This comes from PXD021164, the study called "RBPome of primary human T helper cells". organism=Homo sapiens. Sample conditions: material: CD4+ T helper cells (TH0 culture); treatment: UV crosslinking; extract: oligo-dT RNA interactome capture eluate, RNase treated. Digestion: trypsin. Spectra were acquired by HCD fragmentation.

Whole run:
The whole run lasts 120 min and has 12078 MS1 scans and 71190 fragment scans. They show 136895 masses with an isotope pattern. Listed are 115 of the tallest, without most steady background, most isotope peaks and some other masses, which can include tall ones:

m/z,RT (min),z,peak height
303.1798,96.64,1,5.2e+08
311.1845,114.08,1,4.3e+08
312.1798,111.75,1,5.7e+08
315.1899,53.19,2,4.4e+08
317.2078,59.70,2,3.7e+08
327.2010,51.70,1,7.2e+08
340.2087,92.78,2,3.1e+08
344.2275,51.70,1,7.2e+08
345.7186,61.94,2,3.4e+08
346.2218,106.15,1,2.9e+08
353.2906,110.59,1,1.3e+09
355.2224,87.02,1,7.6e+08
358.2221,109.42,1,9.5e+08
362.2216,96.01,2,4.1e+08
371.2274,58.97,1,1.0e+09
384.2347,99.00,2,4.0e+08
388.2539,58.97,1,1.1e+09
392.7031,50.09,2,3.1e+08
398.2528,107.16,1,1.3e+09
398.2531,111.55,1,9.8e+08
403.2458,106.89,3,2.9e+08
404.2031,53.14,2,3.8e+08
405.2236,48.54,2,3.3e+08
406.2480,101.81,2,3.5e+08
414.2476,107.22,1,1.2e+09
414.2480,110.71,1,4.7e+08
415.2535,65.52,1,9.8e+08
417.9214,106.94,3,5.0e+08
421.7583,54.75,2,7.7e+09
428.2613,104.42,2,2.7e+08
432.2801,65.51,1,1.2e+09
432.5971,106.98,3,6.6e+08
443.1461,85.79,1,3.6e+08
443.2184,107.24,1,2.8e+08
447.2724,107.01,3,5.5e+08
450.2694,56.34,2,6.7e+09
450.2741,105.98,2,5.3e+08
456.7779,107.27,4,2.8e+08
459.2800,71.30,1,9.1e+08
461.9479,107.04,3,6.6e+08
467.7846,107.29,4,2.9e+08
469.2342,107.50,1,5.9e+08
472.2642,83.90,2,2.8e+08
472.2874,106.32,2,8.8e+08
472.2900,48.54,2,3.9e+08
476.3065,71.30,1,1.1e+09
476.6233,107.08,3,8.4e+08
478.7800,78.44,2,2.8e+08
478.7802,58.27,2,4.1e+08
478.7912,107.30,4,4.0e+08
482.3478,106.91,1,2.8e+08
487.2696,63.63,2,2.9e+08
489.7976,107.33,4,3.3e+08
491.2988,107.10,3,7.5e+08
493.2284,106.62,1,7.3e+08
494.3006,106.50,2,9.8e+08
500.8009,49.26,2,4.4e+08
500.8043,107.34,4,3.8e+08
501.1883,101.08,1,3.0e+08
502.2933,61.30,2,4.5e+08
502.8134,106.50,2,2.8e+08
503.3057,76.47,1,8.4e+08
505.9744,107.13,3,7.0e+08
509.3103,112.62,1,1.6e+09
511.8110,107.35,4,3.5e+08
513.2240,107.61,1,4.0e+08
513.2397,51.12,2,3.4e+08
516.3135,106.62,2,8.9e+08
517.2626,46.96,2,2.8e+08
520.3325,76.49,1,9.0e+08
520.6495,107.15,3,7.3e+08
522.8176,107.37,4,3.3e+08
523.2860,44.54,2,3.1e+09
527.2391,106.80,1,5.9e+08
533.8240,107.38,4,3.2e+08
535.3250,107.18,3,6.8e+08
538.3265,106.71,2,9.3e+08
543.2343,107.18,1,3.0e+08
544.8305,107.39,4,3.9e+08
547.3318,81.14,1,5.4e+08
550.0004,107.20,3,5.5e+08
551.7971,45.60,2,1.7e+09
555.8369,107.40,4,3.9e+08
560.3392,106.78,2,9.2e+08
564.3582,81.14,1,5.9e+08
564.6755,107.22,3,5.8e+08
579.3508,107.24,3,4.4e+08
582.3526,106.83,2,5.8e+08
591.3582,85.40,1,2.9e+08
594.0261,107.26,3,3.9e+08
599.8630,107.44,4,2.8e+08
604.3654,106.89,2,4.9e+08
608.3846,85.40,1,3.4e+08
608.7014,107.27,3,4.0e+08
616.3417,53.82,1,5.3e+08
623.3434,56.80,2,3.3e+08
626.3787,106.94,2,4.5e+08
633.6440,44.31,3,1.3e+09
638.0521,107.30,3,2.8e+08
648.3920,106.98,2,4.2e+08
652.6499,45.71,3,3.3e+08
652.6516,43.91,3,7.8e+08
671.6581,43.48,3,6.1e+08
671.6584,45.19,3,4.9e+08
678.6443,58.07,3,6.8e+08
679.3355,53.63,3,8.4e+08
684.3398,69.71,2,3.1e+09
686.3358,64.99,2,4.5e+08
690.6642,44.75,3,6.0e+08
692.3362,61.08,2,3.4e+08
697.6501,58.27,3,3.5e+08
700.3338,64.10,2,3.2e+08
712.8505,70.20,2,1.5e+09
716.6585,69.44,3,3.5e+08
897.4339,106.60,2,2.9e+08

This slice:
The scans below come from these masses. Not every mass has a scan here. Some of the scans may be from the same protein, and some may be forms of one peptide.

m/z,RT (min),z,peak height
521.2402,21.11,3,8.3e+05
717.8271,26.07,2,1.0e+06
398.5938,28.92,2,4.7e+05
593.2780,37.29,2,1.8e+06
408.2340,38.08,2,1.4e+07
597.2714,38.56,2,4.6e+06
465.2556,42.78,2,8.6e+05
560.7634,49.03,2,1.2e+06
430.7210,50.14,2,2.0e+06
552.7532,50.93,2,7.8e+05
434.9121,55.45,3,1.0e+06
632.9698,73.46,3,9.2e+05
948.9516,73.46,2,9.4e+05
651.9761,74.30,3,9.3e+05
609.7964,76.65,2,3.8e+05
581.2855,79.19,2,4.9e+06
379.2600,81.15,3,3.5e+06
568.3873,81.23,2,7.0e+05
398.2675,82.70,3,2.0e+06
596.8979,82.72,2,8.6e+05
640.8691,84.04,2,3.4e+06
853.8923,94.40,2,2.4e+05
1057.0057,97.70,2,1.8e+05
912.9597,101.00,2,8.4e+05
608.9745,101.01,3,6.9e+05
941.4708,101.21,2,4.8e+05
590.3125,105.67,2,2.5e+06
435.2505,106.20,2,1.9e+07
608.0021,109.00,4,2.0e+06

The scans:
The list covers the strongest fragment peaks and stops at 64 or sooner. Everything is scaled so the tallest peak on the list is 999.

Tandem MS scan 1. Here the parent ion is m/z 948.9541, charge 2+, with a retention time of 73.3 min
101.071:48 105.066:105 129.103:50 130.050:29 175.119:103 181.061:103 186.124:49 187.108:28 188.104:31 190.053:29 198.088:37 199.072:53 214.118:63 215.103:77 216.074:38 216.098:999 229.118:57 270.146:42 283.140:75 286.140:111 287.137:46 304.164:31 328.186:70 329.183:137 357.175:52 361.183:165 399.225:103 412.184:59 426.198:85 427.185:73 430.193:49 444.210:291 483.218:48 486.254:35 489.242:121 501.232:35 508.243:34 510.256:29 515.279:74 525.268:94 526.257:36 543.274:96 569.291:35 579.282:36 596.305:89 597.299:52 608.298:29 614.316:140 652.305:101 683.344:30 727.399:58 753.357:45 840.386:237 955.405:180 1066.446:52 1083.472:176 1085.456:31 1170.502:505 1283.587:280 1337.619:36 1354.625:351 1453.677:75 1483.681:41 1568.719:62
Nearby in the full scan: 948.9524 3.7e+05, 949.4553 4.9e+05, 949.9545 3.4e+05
Peak labels:
* 175.119 = y1
* 304.164 = y2
* 361.183 = y3
* 489.242 = y4
* 652.305 = y5
* 753.357 = y6
* 840.386 = y7
* 955.405 = y8
* 1083.472 = y9
* 1170.502 = y10
* 1283.587 = y11
* 1354.625 = y12
* 1568.719 = y14
* 216.098 = b2
* 329.183 = b3
* 444.210 = b4
* 543.274 = b5
* 614.316 = b6
* 727.399 = b7
* 287.137 = y2-NH3
* 1066.446 = y9-NH3
* 198.088 = b2-H2O
* 199.072 = b2-NH3
* 426.198 = b4-H2O
* 427.185 = b4-NH3
* 525.268 = b5-H2O
* 526.257 = b5-NH3
* 596.305 = b6-H2O
* 188.104 = a2
* 187.108 = internal DV-CO
* 215.103 = internal DV
* 229.118 = internal ID
* 286.140 = internal DVA
* 328.186 = internal IDV
* 357.175 = internal QID
* 399.225 = internal IDVA
* 101.071 = immonium Q
Top candidate: SQIDVALSQDSTYQGER 0.99
Protein: Regulator of nonsense transcripts 1 (UPF1, Q92900)

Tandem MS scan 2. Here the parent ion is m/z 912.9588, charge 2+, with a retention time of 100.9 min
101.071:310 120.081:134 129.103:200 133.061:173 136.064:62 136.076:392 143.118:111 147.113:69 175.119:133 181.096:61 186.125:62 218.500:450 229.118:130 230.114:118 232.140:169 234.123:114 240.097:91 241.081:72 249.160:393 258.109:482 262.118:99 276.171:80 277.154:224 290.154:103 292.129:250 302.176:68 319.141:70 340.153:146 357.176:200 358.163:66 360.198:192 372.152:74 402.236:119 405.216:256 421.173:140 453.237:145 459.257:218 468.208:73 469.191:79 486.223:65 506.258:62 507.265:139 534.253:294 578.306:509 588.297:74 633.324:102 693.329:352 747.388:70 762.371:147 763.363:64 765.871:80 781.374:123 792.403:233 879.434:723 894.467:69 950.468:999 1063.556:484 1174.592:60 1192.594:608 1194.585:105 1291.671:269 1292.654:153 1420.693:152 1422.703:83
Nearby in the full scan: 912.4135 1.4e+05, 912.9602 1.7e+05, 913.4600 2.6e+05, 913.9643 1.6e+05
Peak labels:
* 175.119 = y1
* 232.140 = y2
* 360.198 = y3
* 507.265 = y4
* 578.306 = y5
* 693.329 = y6
* 792.403 = y7
* 879.434 = y8
* 950.468 = y9
* 1063.556 = y10
* 1192.594 = y11
* 1291.671 = y12
* 1420.693 = y13
* 277.154 = b2
* 405.216 = b3
* 534.253 = b4
* 633.324 = b5
* 762.371 = b6
* 1174.592 = y11-H2O
* 588.297 = y11-NH3^2
* 765.871 = y14-H2O^2
* 249.160 = a2
* 506.258 = a4
* 229.118 = internal EV
* 230.114 = internal QE-CO
* 240.097 = internal QE-H2O
* 258.109 = internal QE
* 292.129 = internal YQ
* 340.153 = internal EVE-H2O
* 357.176 = internal QEV
* 358.163 = internal EVE
* 421.173 = internal YQE
* 486.223 = internal QEVE
* 101.071 = immonium Q
* 120.081 = immonium F
* 136.076 = immonium Y
Top candidate: LYQEVEIASVDAFQGR 0.99
Protein: Regulator of nonsense transcripts 1 (UPF1, Q92900)

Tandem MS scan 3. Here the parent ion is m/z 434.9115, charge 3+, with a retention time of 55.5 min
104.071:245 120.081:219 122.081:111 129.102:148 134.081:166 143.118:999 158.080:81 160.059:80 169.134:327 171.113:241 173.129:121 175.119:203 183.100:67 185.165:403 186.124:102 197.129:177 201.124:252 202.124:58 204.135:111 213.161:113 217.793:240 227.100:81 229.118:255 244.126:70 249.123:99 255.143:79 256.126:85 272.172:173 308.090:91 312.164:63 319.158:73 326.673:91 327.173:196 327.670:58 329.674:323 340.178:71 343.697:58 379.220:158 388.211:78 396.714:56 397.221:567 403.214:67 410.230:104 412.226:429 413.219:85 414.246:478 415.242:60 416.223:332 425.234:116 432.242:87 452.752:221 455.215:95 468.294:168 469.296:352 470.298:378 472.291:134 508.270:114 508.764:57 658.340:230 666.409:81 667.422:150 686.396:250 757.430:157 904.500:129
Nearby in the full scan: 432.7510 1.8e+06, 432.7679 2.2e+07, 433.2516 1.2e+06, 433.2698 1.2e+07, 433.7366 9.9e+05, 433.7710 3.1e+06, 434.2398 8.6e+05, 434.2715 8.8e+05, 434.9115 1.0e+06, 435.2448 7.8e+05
Peak labels:
* 175.119 = y1
* 414.246 = y4
* 686.396 = y6
* 343.697 = y6^2
* 757.430 = y7
* 379.220 = y7^2
* 904.500 = y8
* 452.752 = y8^2
* 171.113 = b2
* 397.221 = y4-NH3
* 508.270 = y9-H2O^2
* 508.764 = y9-NH3^2
* 143.118 = a2
* 120.081 = immonium F
Top candidate: GIVEFASK(cam)PAAR 0.75
Protein: Splicing factor, proline- and glutamine-rich (SFPQ, P23246), if the peptide is right

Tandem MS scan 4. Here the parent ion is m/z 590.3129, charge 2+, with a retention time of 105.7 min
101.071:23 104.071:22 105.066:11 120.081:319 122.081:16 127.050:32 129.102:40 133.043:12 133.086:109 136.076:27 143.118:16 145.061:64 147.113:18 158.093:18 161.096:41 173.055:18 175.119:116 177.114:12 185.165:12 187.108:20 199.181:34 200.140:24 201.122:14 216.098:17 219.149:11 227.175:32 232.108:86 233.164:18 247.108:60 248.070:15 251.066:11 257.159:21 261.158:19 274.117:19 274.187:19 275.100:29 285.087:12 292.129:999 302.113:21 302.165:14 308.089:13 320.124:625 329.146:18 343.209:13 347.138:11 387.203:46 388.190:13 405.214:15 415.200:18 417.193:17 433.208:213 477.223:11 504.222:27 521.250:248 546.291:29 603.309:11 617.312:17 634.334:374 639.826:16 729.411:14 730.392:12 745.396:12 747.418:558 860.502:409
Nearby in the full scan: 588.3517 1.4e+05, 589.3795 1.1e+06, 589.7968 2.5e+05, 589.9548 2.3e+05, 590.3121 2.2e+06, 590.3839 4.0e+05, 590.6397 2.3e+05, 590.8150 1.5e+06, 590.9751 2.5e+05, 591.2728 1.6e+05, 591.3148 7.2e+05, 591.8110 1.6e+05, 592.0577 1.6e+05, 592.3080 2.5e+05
Peak labels:
* 175.119 = y1
* 274.187 = y2
* 521.250 = y4
* 634.334 = y5
* 747.418 = y6
* 860.502 = y7
* 173.055 = b1
* 320.124 = b2
* 433.208 = b3
* 546.291 = b4
* 158.093 = y1-NH3
* 257.159 = y2-NH3
* 417.193 = y3-NH3
* 504.222 = y4-NH3
* 617.312 = y5-NH3
* 729.411 = y6-H2O
* 730.392 = y6-NH3
* 302.113 = b2-H2O
* 415.200 = b3-H2O
* 145.061 = a1
* 292.129 = a2
* 405.214 = a3
* 199.181 = internal II-CO
* 201.122 = internal LS
* 227.175 = internal II
* 233.164 = internal FI-CO
* 248.070 = internal SC(cam)
* 261.158 = internal FI
* 347.138 = internal SC(cam)V
* 120.081 = immonium F
* 133.043 = immonium C(cam)
Top candidate: (cam)-DFIILSC(cam)VR 0.65; else D(cam)FIILSC(cam)VR 0.20
Same sequence; the site is what is uncertain.
Protein: Regulator of nonsense transcripts 1 (UPF1, Q92900)

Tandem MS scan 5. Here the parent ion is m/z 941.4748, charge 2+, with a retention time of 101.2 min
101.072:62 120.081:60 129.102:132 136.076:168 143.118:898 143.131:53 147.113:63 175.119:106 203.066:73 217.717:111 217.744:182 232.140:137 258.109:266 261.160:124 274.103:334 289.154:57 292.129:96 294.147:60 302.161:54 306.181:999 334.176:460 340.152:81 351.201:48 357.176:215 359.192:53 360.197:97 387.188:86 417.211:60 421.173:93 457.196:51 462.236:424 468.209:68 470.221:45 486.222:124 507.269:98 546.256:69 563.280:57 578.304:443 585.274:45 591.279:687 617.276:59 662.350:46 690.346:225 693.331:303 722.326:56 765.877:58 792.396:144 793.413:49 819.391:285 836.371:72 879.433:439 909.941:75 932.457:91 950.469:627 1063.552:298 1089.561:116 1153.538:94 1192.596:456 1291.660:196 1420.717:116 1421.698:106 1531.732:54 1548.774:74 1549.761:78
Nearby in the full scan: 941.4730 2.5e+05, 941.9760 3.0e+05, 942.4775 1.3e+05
Compared with scan 2, this peptide measures about 57.03 Da heavier. Shared peaks include that scan's y6, y7, y8, y9, y10, y11, y12 and y13. Shifted by that mass: scan 2's b4 to 591.279, b5 to 690.346, b6 to 819.391.
Peak labels:
* 175.119 = y1
* 232.140 = y2
* 360.197 = y3
* 507.269 = y4
* 578.304 = y5
* 693.331 = y6
* 792.396 = y7
* 879.433 = y8
* 950.469 = y9
* 1063.552 = y10
* 1192.596 = y11
* 1291.660 = y12
* 1420.717 = y13
* 1548.774 = y14
* 334.176 = b2
* 462.236 = b3
* 591.279 = b4
* 690.346 = b5
* 819.391 = b6
* 1531.732 = y14-NH3
* 765.877 = y14-H2O^2
* 143.118 = a1
* 306.181 = a2
* 563.280 = a4
* 662.350 = a5
* 258.109 = internal QE
* 292.129 = internal YQ
* 357.176 = internal QEV
* 421.173 = internal YQE
* 486.222 = internal QEVE
* 101.072 = immonium Q
* 120.081 = immonium F
* 136.076 = immonium Y
Top candidate: (cam)-LYQEVEIASVDAFQGR 0.75
Protein: Regulator of nonsense transcripts 1 (UPF1, Q92900), if the peptide is right

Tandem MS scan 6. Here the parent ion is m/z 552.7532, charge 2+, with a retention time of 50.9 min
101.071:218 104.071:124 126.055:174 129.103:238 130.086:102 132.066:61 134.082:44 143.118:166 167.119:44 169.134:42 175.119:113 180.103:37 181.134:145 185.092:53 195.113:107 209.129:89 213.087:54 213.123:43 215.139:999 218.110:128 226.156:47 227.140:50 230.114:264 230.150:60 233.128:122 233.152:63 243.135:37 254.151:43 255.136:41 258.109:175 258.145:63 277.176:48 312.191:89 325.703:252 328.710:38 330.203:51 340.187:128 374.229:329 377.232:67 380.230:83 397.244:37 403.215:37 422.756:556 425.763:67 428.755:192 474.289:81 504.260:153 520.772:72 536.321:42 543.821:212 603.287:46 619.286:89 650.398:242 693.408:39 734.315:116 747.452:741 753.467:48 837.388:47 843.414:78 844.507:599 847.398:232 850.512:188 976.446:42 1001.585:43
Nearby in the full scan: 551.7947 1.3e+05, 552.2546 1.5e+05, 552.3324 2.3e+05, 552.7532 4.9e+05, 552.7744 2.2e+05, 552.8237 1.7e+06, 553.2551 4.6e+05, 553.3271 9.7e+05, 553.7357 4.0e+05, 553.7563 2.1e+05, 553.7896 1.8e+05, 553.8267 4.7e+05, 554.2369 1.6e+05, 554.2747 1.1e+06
Peak labels:
* 175.119 = y1
* 403.215 = y3
* 504.260 = y4
* 619.286 = y5
* 734.315 = y6
* 847.398 = y7
* 976.446 = y8
* 258.109 = b2
* 101.071 = a1
* 230.114 = a2
Top candidate: (cam)-AELDDTPMR 0.65; else AE(cam)LDDTPMR 0.05
Same sequence; the site is what is uncertain.
Protein: Splicing factor, proline- and glutamine-rich (SFPQ, P23246), if the peptide is right

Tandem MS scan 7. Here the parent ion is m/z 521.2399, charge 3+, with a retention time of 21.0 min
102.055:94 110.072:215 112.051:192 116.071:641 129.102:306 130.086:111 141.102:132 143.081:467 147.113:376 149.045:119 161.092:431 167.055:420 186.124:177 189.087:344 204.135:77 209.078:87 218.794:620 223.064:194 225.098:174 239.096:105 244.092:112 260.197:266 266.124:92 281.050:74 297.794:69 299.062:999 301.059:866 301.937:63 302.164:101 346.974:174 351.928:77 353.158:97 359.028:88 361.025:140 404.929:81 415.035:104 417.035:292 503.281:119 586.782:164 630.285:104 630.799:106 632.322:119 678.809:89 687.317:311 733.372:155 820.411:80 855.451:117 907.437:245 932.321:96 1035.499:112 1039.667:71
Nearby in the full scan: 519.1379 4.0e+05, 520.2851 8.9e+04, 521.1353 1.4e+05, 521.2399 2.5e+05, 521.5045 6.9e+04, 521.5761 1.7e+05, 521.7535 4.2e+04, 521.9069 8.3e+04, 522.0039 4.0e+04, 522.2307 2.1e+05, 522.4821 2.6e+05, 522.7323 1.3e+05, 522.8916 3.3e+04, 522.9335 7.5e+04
Peak labels:
* 147.113 = y1
* 260.197 = y2
* 503.281 = y4
* 632.322 = y5
* 733.372 = y6
* 820.411 = y7
* 907.437 = y8
* 1035.499 = y9
* 586.782 = y10^2
* 687.317 = y12^2
* 189.087 = b2
* 129.102 = y1-H2O
* 130.086 = y1-NH3
* 678.809 = y12-NH3^2
* 161.092 = a2
* 353.158 = internal SHQ
* 102.055 = immonium E
* 110.072 = immonium H
Top candidate: STNSHQSSTENELK 0.99
Protein: R3H domain-containing protein 1 (R3HDM1, Q15032)

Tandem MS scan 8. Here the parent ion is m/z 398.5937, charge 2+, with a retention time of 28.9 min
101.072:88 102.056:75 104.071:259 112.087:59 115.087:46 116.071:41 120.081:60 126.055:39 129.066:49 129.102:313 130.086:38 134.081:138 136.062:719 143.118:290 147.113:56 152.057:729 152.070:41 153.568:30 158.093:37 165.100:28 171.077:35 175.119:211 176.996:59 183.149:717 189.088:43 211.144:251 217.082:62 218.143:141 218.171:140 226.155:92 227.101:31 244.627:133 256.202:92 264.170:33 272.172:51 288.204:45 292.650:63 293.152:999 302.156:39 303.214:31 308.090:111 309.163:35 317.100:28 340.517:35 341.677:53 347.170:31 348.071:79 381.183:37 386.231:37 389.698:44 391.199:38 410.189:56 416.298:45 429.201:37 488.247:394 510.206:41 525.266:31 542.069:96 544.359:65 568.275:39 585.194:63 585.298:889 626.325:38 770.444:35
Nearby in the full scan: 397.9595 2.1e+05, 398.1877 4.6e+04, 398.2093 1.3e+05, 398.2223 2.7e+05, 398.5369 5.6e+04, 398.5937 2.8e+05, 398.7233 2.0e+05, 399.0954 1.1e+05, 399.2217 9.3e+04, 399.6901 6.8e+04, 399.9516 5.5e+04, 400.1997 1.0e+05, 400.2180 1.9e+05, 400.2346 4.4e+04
Peak labels: nothing assigned
Top candidate: unassigned

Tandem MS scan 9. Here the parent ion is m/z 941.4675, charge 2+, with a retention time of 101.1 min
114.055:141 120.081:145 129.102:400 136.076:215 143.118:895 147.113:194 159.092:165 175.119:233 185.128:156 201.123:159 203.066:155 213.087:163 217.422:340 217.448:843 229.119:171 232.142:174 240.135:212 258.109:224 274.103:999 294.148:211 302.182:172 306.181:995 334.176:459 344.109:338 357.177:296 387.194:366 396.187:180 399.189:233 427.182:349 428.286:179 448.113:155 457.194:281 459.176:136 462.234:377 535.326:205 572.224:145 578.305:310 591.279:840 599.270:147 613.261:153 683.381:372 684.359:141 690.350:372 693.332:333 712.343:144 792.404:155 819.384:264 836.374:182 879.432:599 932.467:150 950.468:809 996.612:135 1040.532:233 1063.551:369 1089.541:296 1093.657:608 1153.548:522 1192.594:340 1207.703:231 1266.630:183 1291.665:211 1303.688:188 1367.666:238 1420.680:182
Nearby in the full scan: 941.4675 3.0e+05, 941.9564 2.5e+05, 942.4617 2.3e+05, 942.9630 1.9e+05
Compared with scan 2, the neutral mass is about 57.02 Da heavier. Shared peaks include that scan's y5, y6, y7, y8, y9, y10, y11 and y12. Shifted by that mass: scan 2's b2 to 334.176, b3 to 462.234, b4 to 591.279, b5 to 690.350, b6 to 819.384.
Peak labels:
* 175.119 = y1
* 232.142 = y2
* 578.305 = y5
* 693.332 = y6
* 792.404 = y7
* 879.432 = y8
* 950.468 = y9
* 1063.551 = y10
* 1192.594 = y11
* 1291.665 = y12
* 334.176 = b2
* 462.234 = b3
* 591.279 = b4
* 690.350 = b5
* 819.384 = b6
* 932.467 = b7
* 143.118 = a1
* 306.181 = a2
* 185.128 = internal IA
* 201.123 = internal EV-CO
* 229.119 = internal EV
* 258.109 = internal QE
* 357.177 = internal QEV
* 120.081 = immonium F
* 136.076 = immonium Y
Top candidate: (cam)-LYQEVEIASVDAFQGR 0.75
Protein: Regulator of nonsense transcripts 1 (UPF1, Q92900), if the peptide is right

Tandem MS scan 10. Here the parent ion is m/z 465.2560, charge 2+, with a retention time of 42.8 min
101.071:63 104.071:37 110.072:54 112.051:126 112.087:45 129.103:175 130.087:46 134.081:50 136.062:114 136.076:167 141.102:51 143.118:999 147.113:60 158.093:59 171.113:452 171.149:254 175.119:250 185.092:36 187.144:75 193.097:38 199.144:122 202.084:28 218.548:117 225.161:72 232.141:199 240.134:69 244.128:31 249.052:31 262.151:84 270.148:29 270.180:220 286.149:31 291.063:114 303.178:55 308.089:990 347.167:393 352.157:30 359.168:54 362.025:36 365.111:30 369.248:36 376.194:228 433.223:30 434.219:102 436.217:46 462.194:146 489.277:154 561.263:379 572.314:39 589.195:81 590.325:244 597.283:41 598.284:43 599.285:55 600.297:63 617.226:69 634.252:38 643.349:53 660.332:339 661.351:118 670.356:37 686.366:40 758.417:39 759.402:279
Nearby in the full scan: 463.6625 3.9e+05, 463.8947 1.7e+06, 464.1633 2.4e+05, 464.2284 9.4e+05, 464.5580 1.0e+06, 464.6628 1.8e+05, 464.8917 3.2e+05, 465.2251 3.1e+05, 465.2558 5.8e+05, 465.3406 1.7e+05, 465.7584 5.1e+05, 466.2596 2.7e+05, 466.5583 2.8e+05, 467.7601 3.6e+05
Peak labels:
* 175.119 = y1
* 347.167 = y2
* 462.194 = y3
* 561.263 = y4
* 660.332 = y5
* 759.402 = y6
* 171.113 = b2
* 270.180 = b3
* 369.248 = b4
* 158.093 = y1-NH3
* 143.118 = a2
* 171.149 = internal VV-CO
* 199.144 = internal VV
* 112.087 = immonium R-NH3
Top candidate: AVVVVDD(cam)R 0.75
Protein: Paraspeckle component 1 (PSPC1, Q8WXF1), if the peptide is right

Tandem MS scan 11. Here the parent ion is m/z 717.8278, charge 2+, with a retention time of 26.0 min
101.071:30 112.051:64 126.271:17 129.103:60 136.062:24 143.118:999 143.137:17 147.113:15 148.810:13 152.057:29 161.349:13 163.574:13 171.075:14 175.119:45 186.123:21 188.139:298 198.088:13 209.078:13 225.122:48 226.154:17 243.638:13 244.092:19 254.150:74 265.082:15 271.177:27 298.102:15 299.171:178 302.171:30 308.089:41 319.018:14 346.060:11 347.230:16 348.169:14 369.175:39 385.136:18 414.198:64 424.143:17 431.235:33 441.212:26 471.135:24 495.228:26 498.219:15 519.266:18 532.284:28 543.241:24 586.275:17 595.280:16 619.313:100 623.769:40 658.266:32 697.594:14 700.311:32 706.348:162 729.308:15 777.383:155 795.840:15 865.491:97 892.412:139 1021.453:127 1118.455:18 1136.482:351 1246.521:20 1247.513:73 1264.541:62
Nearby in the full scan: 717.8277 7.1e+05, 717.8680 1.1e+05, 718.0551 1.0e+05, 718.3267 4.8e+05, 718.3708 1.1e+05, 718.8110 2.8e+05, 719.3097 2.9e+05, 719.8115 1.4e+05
Peak labels:
* 175.119 = y1
* 431.235 = y3
* 532.284 = y4
* 619.313 = y5
* 706.348 = y6
* 777.383 = y7
* 892.412 = y8
* 1021.453 = y9
* 1136.482 = y10
* 1264.541 = y11
* 299.171 = b2
* 414.198 = b3
* 543.241 = b4
* 658.266 = b5
* 729.308 = b6
* 1246.521 = y11-H2O
* 1247.513 = y11-NH3
* 623.769 = y11-H2O^2
* 143.118 = a1
* 271.177 = a2
* 244.092 = internal QD
* 101.071 = immonium Q
Top candidate: (cam)-LQDEDASSTQQR 0.80
Protein: R3H domain-containing protein 1 (R3HDM1, Q15032), if the peptide is right

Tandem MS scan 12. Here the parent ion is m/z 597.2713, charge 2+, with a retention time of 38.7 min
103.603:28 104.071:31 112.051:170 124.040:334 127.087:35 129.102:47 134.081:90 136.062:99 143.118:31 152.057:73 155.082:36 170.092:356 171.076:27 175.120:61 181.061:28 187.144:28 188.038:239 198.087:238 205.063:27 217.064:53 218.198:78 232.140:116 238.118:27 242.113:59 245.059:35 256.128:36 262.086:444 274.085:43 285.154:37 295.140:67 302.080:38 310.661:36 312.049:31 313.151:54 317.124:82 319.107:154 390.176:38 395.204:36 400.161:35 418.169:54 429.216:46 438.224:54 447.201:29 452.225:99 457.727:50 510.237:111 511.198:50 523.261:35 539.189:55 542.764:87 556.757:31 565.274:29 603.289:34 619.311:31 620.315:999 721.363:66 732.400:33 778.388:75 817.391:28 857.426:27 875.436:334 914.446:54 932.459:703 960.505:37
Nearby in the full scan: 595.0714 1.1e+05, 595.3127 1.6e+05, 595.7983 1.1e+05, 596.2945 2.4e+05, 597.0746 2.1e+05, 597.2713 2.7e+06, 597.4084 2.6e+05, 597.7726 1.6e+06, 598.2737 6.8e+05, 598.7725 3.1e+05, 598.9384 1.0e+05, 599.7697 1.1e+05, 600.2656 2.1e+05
Peak labels:
* 175.120 = y1
* 232.140 = y2
* 395.204 = y3
* 452.225 = y4
* 523.261 = y5
* 620.315 = y6
* 310.661 = y6^2
* 721.363 = y7
* 778.388 = y8
* 875.436 = y9
* 438.224 = y9^2
* 932.459 = y10
* 262.086 = b2
* 319.107 = b3
* 603.289 = y6-NH3
* 857.426 = y9-H2O
* 429.216 = y9-H2O^2
* 914.446 = y10-H2O
* 457.727 = y10-H2O^2
* 198.087 = b2-CH4SO
* 565.274 = prec-CH4SO^2
* 127.087 = internal GP-CO
* 155.082 = internal GP
* 205.063 = internal M(ox)G
* 238.118 = internal PGT-H2O
* 256.128 = internal PGT
* 313.151 = internal GPGT
Top candidate: (cam)-GM(ox)GPGTPAGYGR 0.80
Protein: Splicing factor, proline- and glutamine-rich (SFPQ, P23246), if the peptide is right

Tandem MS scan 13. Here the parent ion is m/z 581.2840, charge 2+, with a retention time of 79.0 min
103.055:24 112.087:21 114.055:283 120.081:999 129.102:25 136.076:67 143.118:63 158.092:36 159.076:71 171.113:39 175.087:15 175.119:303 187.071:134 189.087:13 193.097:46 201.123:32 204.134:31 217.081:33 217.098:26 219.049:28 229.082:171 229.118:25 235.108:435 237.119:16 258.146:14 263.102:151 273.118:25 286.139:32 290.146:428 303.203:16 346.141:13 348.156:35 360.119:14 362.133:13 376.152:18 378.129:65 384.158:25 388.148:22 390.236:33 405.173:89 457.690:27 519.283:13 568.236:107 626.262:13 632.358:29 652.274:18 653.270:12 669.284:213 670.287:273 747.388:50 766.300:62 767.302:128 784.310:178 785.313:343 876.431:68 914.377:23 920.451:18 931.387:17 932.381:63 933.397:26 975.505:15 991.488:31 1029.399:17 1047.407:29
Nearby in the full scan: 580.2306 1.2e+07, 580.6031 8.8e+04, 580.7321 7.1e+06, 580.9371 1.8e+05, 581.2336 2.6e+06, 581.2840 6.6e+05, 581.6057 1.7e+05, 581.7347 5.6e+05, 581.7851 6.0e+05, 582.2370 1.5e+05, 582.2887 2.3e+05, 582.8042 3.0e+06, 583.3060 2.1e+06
Peak labels:
* 204.134 = y2
* 303.203 = y3
* 390.236 = y4
* 519.283 = y5
* 632.358 = y6
* 747.388 = y7
* 876.431 = y8
* 975.505 = y9
* 187.071 = b2
* 286.139 = b3
* 129.102 = y1-H2O
* 159.076 = a2
* 258.146 = a3
Top candidate: DAVEDLESVGK 0.90
Protein: Dermcidin (DCD, P81605), a common contaminant

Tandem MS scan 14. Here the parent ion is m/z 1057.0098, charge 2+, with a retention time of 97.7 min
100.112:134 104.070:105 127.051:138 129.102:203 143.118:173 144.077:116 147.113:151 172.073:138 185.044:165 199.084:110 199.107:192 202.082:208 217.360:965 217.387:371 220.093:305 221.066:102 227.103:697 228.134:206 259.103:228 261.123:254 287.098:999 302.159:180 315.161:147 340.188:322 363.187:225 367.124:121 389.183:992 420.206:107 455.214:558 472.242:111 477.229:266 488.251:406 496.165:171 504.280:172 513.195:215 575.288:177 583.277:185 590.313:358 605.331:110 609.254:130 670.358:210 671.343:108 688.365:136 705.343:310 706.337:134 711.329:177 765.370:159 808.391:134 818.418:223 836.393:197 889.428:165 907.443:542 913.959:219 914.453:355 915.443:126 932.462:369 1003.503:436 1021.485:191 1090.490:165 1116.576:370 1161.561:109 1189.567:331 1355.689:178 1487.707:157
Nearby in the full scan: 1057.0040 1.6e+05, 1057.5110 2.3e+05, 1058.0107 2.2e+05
Peak labels:
* 147.113 = y1
* 363.187 = y3
* 477.229 = y4
* 590.313 = y5
* 705.343 = y6
* 818.418 = y7
* 932.462 = y8
* 1003.503 = y9
* 1116.576 = y10
* 1487.707 = y13
* 913.959 = y16^2
* 287.098 = b2
* 513.195 = b4
* 129.102 = y1-H2O
* 914.453 = y8-H2O
* 915.443 = y8-NH3
* 1355.689 = y12-NH3
* 367.124 = b3-NH3
* 496.165 = b4-NH3
* 609.254 = b5-NH3
* 259.103 = a2
* 340.188 = internal PEL
* 455.214 = internal PELD
* 711.329 = internal PELDQQ
Top candidate: ND(cam)PELDQQLANLDLNSEK 0.65; else (cam)-NDPELDQQLANLDLNSEK 0.15
Same sequence; the site is what is uncertain.
Protein: ATP-dependent RNA helicase DDX3Y (DDX3Y, O15523), if the peptide is right

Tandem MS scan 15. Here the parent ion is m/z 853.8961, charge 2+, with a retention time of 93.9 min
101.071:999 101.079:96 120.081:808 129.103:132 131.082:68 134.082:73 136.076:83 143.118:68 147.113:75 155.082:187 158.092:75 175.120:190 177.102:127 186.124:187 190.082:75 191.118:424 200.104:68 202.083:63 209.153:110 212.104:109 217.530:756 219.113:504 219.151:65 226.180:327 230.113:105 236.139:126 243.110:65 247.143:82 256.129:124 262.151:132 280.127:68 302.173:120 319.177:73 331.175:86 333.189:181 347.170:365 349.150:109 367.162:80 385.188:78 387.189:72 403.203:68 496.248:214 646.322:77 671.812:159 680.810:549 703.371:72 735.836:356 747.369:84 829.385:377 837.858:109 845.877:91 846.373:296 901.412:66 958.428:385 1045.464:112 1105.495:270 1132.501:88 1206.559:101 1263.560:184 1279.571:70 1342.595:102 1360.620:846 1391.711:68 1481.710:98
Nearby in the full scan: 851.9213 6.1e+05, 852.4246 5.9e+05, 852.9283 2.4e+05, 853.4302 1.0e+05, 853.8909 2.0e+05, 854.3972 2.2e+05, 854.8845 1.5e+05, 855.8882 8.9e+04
Peak labels:
* 175.120 = y1
* 262.151 = y2
* 333.189 = y3
* 496.248 = y4
* 829.385 = y6
* 958.428 = y7
* 1105.495 = y8
* 1206.559 = y9
* 1263.560 = y10
* 1360.620 = y11
* 680.810 = y11^2
* 219.113 = b2
* 347.170 = b3
* 158.092 = y1-NH3
* 1342.595 = y11-H2O
* 671.812 = y11-H2O^2
* 735.836 = y12-H2O^2
* 191.118 = a2
* 319.177 = a3
* 155.082 = internal PG
* 200.104 = internal AQ
* 256.129 = internal PGT
* 101.071 = immonium Q
* 120.081 = immonium F
* 136.076 = immonium Y
Top candidate: FAQPGTFEFE(cam)YASR 0.75
Protein: Paraspeckle component 1 (PSPC1, Q8WXF1), if the peptide is right

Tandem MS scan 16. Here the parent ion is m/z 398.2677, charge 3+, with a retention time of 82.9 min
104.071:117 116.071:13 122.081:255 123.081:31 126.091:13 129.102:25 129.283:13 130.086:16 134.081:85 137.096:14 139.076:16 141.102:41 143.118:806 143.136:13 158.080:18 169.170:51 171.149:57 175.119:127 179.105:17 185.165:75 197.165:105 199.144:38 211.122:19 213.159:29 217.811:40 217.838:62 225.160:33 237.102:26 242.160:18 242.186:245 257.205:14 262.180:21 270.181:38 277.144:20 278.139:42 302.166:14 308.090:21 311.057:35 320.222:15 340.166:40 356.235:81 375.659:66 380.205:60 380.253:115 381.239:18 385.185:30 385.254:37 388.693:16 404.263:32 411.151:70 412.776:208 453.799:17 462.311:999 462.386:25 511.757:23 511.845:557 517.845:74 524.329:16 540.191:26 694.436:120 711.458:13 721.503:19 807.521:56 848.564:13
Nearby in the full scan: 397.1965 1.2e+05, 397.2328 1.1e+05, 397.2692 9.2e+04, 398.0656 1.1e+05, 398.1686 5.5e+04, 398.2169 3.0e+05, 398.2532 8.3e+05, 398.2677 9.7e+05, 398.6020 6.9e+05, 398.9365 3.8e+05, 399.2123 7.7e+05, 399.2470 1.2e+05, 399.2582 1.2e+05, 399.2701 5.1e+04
Peak labels:
* 175.119 = y1
* 385.254 = y3
* 711.458 = y6
* 356.235 = y6^2
* 412.776 = y7^2
* 462.311 = y8^2
* 511.845 = y9^2
* 270.181 = b2
* 524.329 = y4-NH3
* 694.436 = y6-NH3
* 807.521 = y7-NH3
* 404.263 = y7-NH3^2
* 453.799 = y8-NH3^2
* 143.118 = a1
* 242.186 = a2
* 171.149 = internal VV-CO
* 185.165 = internal VL-CO
* 199.144 = internal VV
* 213.159 = internal VL
Top candidate: (cam)-LVVLGIRPIR 0.85
Protein: Regulator of nonsense transcripts 1 (UPF1, Q92900)

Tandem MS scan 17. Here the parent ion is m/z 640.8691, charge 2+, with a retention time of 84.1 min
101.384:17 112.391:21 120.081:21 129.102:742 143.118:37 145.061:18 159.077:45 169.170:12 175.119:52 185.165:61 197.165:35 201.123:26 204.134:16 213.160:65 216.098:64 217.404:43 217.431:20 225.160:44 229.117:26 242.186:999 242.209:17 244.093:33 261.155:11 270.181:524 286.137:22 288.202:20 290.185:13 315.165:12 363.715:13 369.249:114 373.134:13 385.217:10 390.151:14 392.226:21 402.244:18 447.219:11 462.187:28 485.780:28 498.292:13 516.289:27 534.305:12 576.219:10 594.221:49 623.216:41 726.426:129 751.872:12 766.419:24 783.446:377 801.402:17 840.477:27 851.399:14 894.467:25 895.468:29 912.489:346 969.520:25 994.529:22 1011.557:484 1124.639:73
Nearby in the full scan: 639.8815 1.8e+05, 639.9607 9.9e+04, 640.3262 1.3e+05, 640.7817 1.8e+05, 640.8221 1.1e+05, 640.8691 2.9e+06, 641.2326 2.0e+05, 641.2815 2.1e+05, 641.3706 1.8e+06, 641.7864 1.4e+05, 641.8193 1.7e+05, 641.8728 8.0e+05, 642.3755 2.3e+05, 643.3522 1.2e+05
Peak labels:
* 175.119 = y1
* 288.202 = y2
* 402.244 = y3
* 516.289 = y4
* 726.426 = y6
* 363.715 = y6^2
* 783.446 = y7
* 392.226 = y7^2
* 912.489 = y8
* 1011.557 = y9
* 1124.639 = y10
* 270.181 = b2
* 369.249 = b3
* 498.292 = b4
* 385.217 = y3-NH3
* 766.419 = y7-NH3
* 895.468 = y8-NH3
* 994.529 = y9-NH3
* 129.102 = a1
* 242.186 = a2
* 185.165 = internal LV-CO
* 201.123 = internal VE-CO
* 213.160 = internal LV
* 229.117 = internal VE
* 286.137 = internal VEG
Top candidate: (cam)-VLVEGPLNNLR 0.80
Protein: Regulator of nonsense transcripts 1 (UPF1, Q92900), if the peptide is right

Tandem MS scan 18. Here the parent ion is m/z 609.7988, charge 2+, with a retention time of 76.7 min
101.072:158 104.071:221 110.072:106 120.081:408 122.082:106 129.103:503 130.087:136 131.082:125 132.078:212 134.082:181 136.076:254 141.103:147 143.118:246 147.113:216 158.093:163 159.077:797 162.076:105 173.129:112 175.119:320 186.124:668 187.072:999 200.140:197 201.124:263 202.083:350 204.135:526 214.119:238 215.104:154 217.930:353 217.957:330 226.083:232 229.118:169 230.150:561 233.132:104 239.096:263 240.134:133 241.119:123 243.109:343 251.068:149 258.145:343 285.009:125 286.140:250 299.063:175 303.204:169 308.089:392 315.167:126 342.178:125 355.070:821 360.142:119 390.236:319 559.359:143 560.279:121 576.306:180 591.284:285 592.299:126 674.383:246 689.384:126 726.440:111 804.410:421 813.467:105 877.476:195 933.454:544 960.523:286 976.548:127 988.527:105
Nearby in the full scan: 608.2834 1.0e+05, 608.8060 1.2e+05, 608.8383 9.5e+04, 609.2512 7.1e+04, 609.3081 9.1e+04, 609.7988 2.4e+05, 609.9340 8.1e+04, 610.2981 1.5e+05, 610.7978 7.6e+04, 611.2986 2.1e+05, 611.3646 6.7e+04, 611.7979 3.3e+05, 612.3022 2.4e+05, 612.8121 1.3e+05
Against scan 13, the neutral mass is about 57.03 Da heavier. Recurring here: that scan's b2, b3, y2, y3 and y4. Moved by the same mass: scan 13's y5 to 576.306, y6 to 689.384, y7 to 804.410, y8 to 933.454.
Peak labels:
* 147.113 = y1
* 204.135 = y2
* 303.204 = y3
* 390.236 = y4
* 576.306 = y5
* 689.384 = y6
* 804.410 = y7
* 933.454 = y8
* 187.072 = b2
* 286.140 = b3
* 129.103 = y1-H2O
* 130.087 = y1-NH3
* 186.124 = y2-H2O
* 159.077 = a2
* 258.145 = a3
Top candidate: DAVEDLE(cam)SVGK 0.90
Protein: Dermcidin (DCD, P81605), a common contaminant

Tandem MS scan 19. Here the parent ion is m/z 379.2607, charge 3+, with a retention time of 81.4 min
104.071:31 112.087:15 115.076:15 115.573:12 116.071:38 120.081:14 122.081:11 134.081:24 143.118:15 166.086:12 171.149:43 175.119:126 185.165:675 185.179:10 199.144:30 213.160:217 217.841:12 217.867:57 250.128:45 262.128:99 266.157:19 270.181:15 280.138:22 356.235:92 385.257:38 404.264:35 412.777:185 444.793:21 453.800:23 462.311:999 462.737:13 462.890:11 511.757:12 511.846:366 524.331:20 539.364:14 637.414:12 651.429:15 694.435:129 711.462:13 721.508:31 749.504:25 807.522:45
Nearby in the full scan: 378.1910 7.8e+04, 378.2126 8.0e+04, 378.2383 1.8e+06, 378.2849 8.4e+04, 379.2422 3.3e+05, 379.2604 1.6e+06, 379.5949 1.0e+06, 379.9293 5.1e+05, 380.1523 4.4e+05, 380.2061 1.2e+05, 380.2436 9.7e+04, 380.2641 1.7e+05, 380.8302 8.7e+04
Compared with scan 16, the neutral mass is about 57.02 Da lighter. The peaks in common include that scan's y1, y3, y6, y6^2, y7^2, y8^2 and y9^2. Shifted by that mass: scan 16's b2 to 213.160.
Peak labels:
* 175.119 = y1
* 385.257 = y3
* 711.462 = y6
* 356.235 = y6^2
* 412.777 = y7^2
* 462.311 = y8^2
* 511.846 = y9^2
* 213.160 = b2
* 524.331 = y4-NH3
* 637.414 = y5-NH3
* 694.435 = y6-NH3
* 807.522 = y7-NH3
* 404.264 = y7-NH3^2
* 453.800 = y8-NH3^2
* 185.165 = a2
* 171.149 = internal VV-CO
* 199.144 = internal VV
* 270.181 = internal VLG
* 112.087 = immonium R-NH3
Top candidate: LVVLGIRPIR 0.99
Protein: Regulator of nonsense transcripts 1 (UPF1, Q92900)

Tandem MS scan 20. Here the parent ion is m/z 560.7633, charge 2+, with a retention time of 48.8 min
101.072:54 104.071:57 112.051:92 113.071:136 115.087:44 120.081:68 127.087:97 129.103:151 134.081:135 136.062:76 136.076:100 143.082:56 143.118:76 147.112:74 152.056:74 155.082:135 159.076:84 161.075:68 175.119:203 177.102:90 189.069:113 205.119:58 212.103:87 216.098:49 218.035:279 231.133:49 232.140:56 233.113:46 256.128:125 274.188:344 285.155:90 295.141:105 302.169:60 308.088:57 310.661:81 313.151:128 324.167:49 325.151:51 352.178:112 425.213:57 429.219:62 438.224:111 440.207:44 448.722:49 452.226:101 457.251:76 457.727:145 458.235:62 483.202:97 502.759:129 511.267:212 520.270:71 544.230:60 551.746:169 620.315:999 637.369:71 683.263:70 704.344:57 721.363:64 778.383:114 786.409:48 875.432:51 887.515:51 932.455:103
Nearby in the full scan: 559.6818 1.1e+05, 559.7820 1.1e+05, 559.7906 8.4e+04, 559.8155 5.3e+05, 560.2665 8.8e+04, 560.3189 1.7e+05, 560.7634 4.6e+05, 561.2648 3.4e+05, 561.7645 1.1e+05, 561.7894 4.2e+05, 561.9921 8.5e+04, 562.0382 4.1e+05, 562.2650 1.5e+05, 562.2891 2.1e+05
Peak labels:
* 175.119 = y1
* 232.140 = y2
* 452.226 = y4
* 620.315 = y6
* 310.661 = y6^2
* 721.363 = y7
* 778.383 = y8
* 875.432 = y9
* 438.224 = y9^2
* 932.455 = y10
* 189.069 = b2
* 352.178 = y7-H2O^2
* 429.219 = y9-H2O^2
* 457.727 = y10-H2O^2
* 483.202 = b6-H2O
* 161.075 = a2
* 212.103 = internal GPG
* 256.128 = internal PGT
* 313.151 = internal GPGT
* 136.076 = immonium Y
Top candidate: GMGPGTPAGYGR 0.99
Protein: Splicing factor, proline- and glutamine-rich (SFPQ, P23246)

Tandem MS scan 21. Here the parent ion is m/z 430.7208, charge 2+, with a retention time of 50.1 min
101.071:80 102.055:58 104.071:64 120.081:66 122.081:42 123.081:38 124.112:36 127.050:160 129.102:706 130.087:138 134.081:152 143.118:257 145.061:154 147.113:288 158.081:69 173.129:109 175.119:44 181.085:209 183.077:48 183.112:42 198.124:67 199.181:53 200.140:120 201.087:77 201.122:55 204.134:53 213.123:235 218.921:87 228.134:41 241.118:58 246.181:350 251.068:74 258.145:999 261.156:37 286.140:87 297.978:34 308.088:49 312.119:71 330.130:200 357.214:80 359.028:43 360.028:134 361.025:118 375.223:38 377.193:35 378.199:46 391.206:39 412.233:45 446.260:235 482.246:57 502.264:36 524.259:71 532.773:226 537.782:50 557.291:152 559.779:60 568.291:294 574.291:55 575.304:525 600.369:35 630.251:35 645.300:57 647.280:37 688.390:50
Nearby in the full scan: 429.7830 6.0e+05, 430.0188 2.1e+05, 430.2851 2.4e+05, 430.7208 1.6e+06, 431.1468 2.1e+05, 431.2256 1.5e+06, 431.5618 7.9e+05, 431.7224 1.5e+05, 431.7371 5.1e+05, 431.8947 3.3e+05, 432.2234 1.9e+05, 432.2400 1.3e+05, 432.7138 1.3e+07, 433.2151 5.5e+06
Peak labels:
* 147.113 = y1
* 246.181 = y2
* 375.223 = y3
* 446.260 = y4
* 575.304 = y5
* 688.390 = y6
* 286.140 = b2
* 129.102 = y1-H2O
* 130.087 = y1-NH3
* 357.214 = y3-H2O
* 557.291 = y5-H2O
* 145.061 = a1
* 258.145 = a2
* 312.119 = internal EAE-H2O
* 330.130 = internal EAE
* 102.055 = immonium E
Top candidate: (cam)-DLEAEVK 0.65; else D(cam)LEAEVK 0.25
Same sequence; the site is what is uncertain.
Protein: R3H domain-containing protein 1 (R3HDM1, Q15032)

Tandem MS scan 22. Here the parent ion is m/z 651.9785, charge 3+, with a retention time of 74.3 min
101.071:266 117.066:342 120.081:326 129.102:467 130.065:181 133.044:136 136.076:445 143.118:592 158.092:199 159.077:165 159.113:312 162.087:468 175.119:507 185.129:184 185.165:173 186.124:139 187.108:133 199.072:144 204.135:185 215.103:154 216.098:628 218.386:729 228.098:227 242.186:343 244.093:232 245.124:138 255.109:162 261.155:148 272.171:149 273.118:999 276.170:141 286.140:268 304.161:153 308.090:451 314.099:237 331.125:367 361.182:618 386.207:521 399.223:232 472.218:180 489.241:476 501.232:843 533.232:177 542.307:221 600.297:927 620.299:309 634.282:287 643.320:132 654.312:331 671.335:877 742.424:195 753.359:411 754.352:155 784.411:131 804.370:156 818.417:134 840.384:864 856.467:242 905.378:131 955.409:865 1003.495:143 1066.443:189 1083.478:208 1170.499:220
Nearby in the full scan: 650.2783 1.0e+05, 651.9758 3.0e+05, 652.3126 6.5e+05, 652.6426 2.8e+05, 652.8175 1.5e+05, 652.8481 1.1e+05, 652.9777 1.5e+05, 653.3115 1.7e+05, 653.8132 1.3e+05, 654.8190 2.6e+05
Compared with scan 1, the neutral mass is about 57.02 Da heavier. Shared peaks include scan 1's y2, y3, y4, y6, y7, y8, y9 and y10. Shifted by that mass: that scan's b2 to 273.118, b3 to 386.207, b4 to 501.232, b5 to 600.297, b6 to 671.335.
Peak labels:
* 175.119 = y1
* 304.161 = y2
* 361.182 = y3
* 489.241 = y4
* 245.124 = y4^2
* 753.359 = y6
* 840.384 = y7
* 955.409 = y8
* 1083.478 = y9
* 1170.499 = y10
* 273.118 = b2
* 386.207 = b3
* 501.232 = b4
* 600.297 = b5
* 671.335 = b6
* 784.411 = b7
* 158.092 = y1-NH3
* 472.218 = y4-NH3
* 1066.443 = y9-NH3
* 533.232 = y9-H2O^2
* 255.109 = b2-H2O
* 654.312 = b6-NH3
* 117.066 = a1
* 185.129 = internal AL
* 187.108 = internal DV-CO
* 215.103 = internal DV
* 216.098 = internal SQ
* 244.093 = internal QD
* 286.140 = internal DVA
* 331.125 = internal SQD
* 399.223 = internal IDVA
* 101.071 = immonium Q
* 136.076 = immonium Y
Top candidate: (cam)-SQIDVALSQDSTYQGER 0.70
Protein: Regulator of nonsense transcripts 1 (UPF1, Q92900), if the peptide is right

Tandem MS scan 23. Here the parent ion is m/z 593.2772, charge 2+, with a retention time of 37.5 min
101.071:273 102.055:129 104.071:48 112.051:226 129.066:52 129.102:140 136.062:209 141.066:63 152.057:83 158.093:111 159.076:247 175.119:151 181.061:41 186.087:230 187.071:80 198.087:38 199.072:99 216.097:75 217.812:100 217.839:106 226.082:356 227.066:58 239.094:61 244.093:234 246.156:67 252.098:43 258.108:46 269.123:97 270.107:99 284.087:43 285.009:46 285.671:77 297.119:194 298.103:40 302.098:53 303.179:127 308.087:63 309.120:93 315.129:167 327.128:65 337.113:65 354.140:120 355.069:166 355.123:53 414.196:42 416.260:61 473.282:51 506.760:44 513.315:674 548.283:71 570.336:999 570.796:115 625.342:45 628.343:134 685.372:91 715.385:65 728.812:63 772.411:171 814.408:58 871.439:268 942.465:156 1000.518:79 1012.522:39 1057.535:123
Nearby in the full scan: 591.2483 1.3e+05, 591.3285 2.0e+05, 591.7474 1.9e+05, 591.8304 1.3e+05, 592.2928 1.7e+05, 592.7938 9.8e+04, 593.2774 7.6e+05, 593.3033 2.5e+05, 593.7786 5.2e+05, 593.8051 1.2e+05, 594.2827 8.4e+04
Peak labels: nothing assigned
Top candidate: no reliable match

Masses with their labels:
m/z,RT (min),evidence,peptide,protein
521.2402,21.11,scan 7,STNSHQSSTENELK,R3HDM1
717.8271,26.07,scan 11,(cam)-LQDEDASSTQQR (uncertain),"R3HDM1, if the peptide is right"
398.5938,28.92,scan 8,no label,-
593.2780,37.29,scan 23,no label,-
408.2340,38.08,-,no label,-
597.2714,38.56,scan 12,(cam)-GM(ox)GPGTPAGYGR (uncertain),"SFPQ, if the peptide is right"
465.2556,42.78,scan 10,AVVVVDD(cam)R (uncertain),"PSPC1, if the peptide is right"
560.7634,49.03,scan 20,GMGPGTPAGYGR,SFPQ
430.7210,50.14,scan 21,(cam)-DLEAEVK (site uncertain),R3HDM1
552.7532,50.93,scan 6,(cam)-AELDDTPMR (uncertain),"SFPQ, if the peptide is right"
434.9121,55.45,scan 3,GIVEFASK(cam)PAAR (uncertain),"SFPQ, if the peptide is right"
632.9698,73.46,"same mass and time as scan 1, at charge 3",SQIDVALSQDSTYQGER,UPF1
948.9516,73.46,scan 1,SQIDVALSQDSTYQGER,UPF1
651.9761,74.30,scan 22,(cam)-SQIDVALSQDSTYQGER (uncertain),"UPF1, if the peptide is right"
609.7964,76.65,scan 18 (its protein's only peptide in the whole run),DAVEDLE(cam)SVGK,"DCD, a contaminant (rests on one peptide)"
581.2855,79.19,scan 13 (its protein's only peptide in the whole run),DAVEDLESVGK,"DCD, a contaminant (rests on one peptide)"
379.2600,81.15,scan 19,LVVLGIRPIR,UPF1
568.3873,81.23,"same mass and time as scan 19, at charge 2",LVVLGIRPIR,UPF1
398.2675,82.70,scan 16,(cam)-LVVLGIRPIR,UPF1
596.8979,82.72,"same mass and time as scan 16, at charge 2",(cam)-LVVLGIRPIR,UPF1
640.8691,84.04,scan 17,(cam)-VLVEGPLNNLR (uncertain),"UPF1, if the peptide is right"
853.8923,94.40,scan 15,FAQPGTFEFE(cam)YASR (uncertain),"PSPC1, if the peptide is right"
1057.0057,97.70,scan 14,ND(cam)PELDQQLANLDLNSEK (uncertain),"DDX3Y, if the peptide is right"
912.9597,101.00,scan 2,LYQEVEIASVDAFQGR,UPF1
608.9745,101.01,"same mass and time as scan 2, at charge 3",LYQEVEIASVDAFQGR,UPF1
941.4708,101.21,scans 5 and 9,(cam)-LYQEVEIASVDAFQGR (uncertain),"UPF1, if the peptide is right"
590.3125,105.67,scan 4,(cam)-DFIILSC(cam)VR (site uncertain),UPF1
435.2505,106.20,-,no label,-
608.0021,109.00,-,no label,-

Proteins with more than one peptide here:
- Scans 1, 2, 4, 16 and 19: 4 peptides of Regulator of nonsense transcripts 1 (UPF1, Q92900). These scans cover residues 699-708, 828-843, 846-854 and 1100-1116 of its 1129 residues. Scans 5, 9, 17 and 22 may belong here too.
- Scans 7 and 21: 2 peptides of R3H domain-containing protein 1 (R3HDM1, Q15032). These scans cover residues 18-24 and 340-353 of its 1099 residues. Scan 11 may belong here too.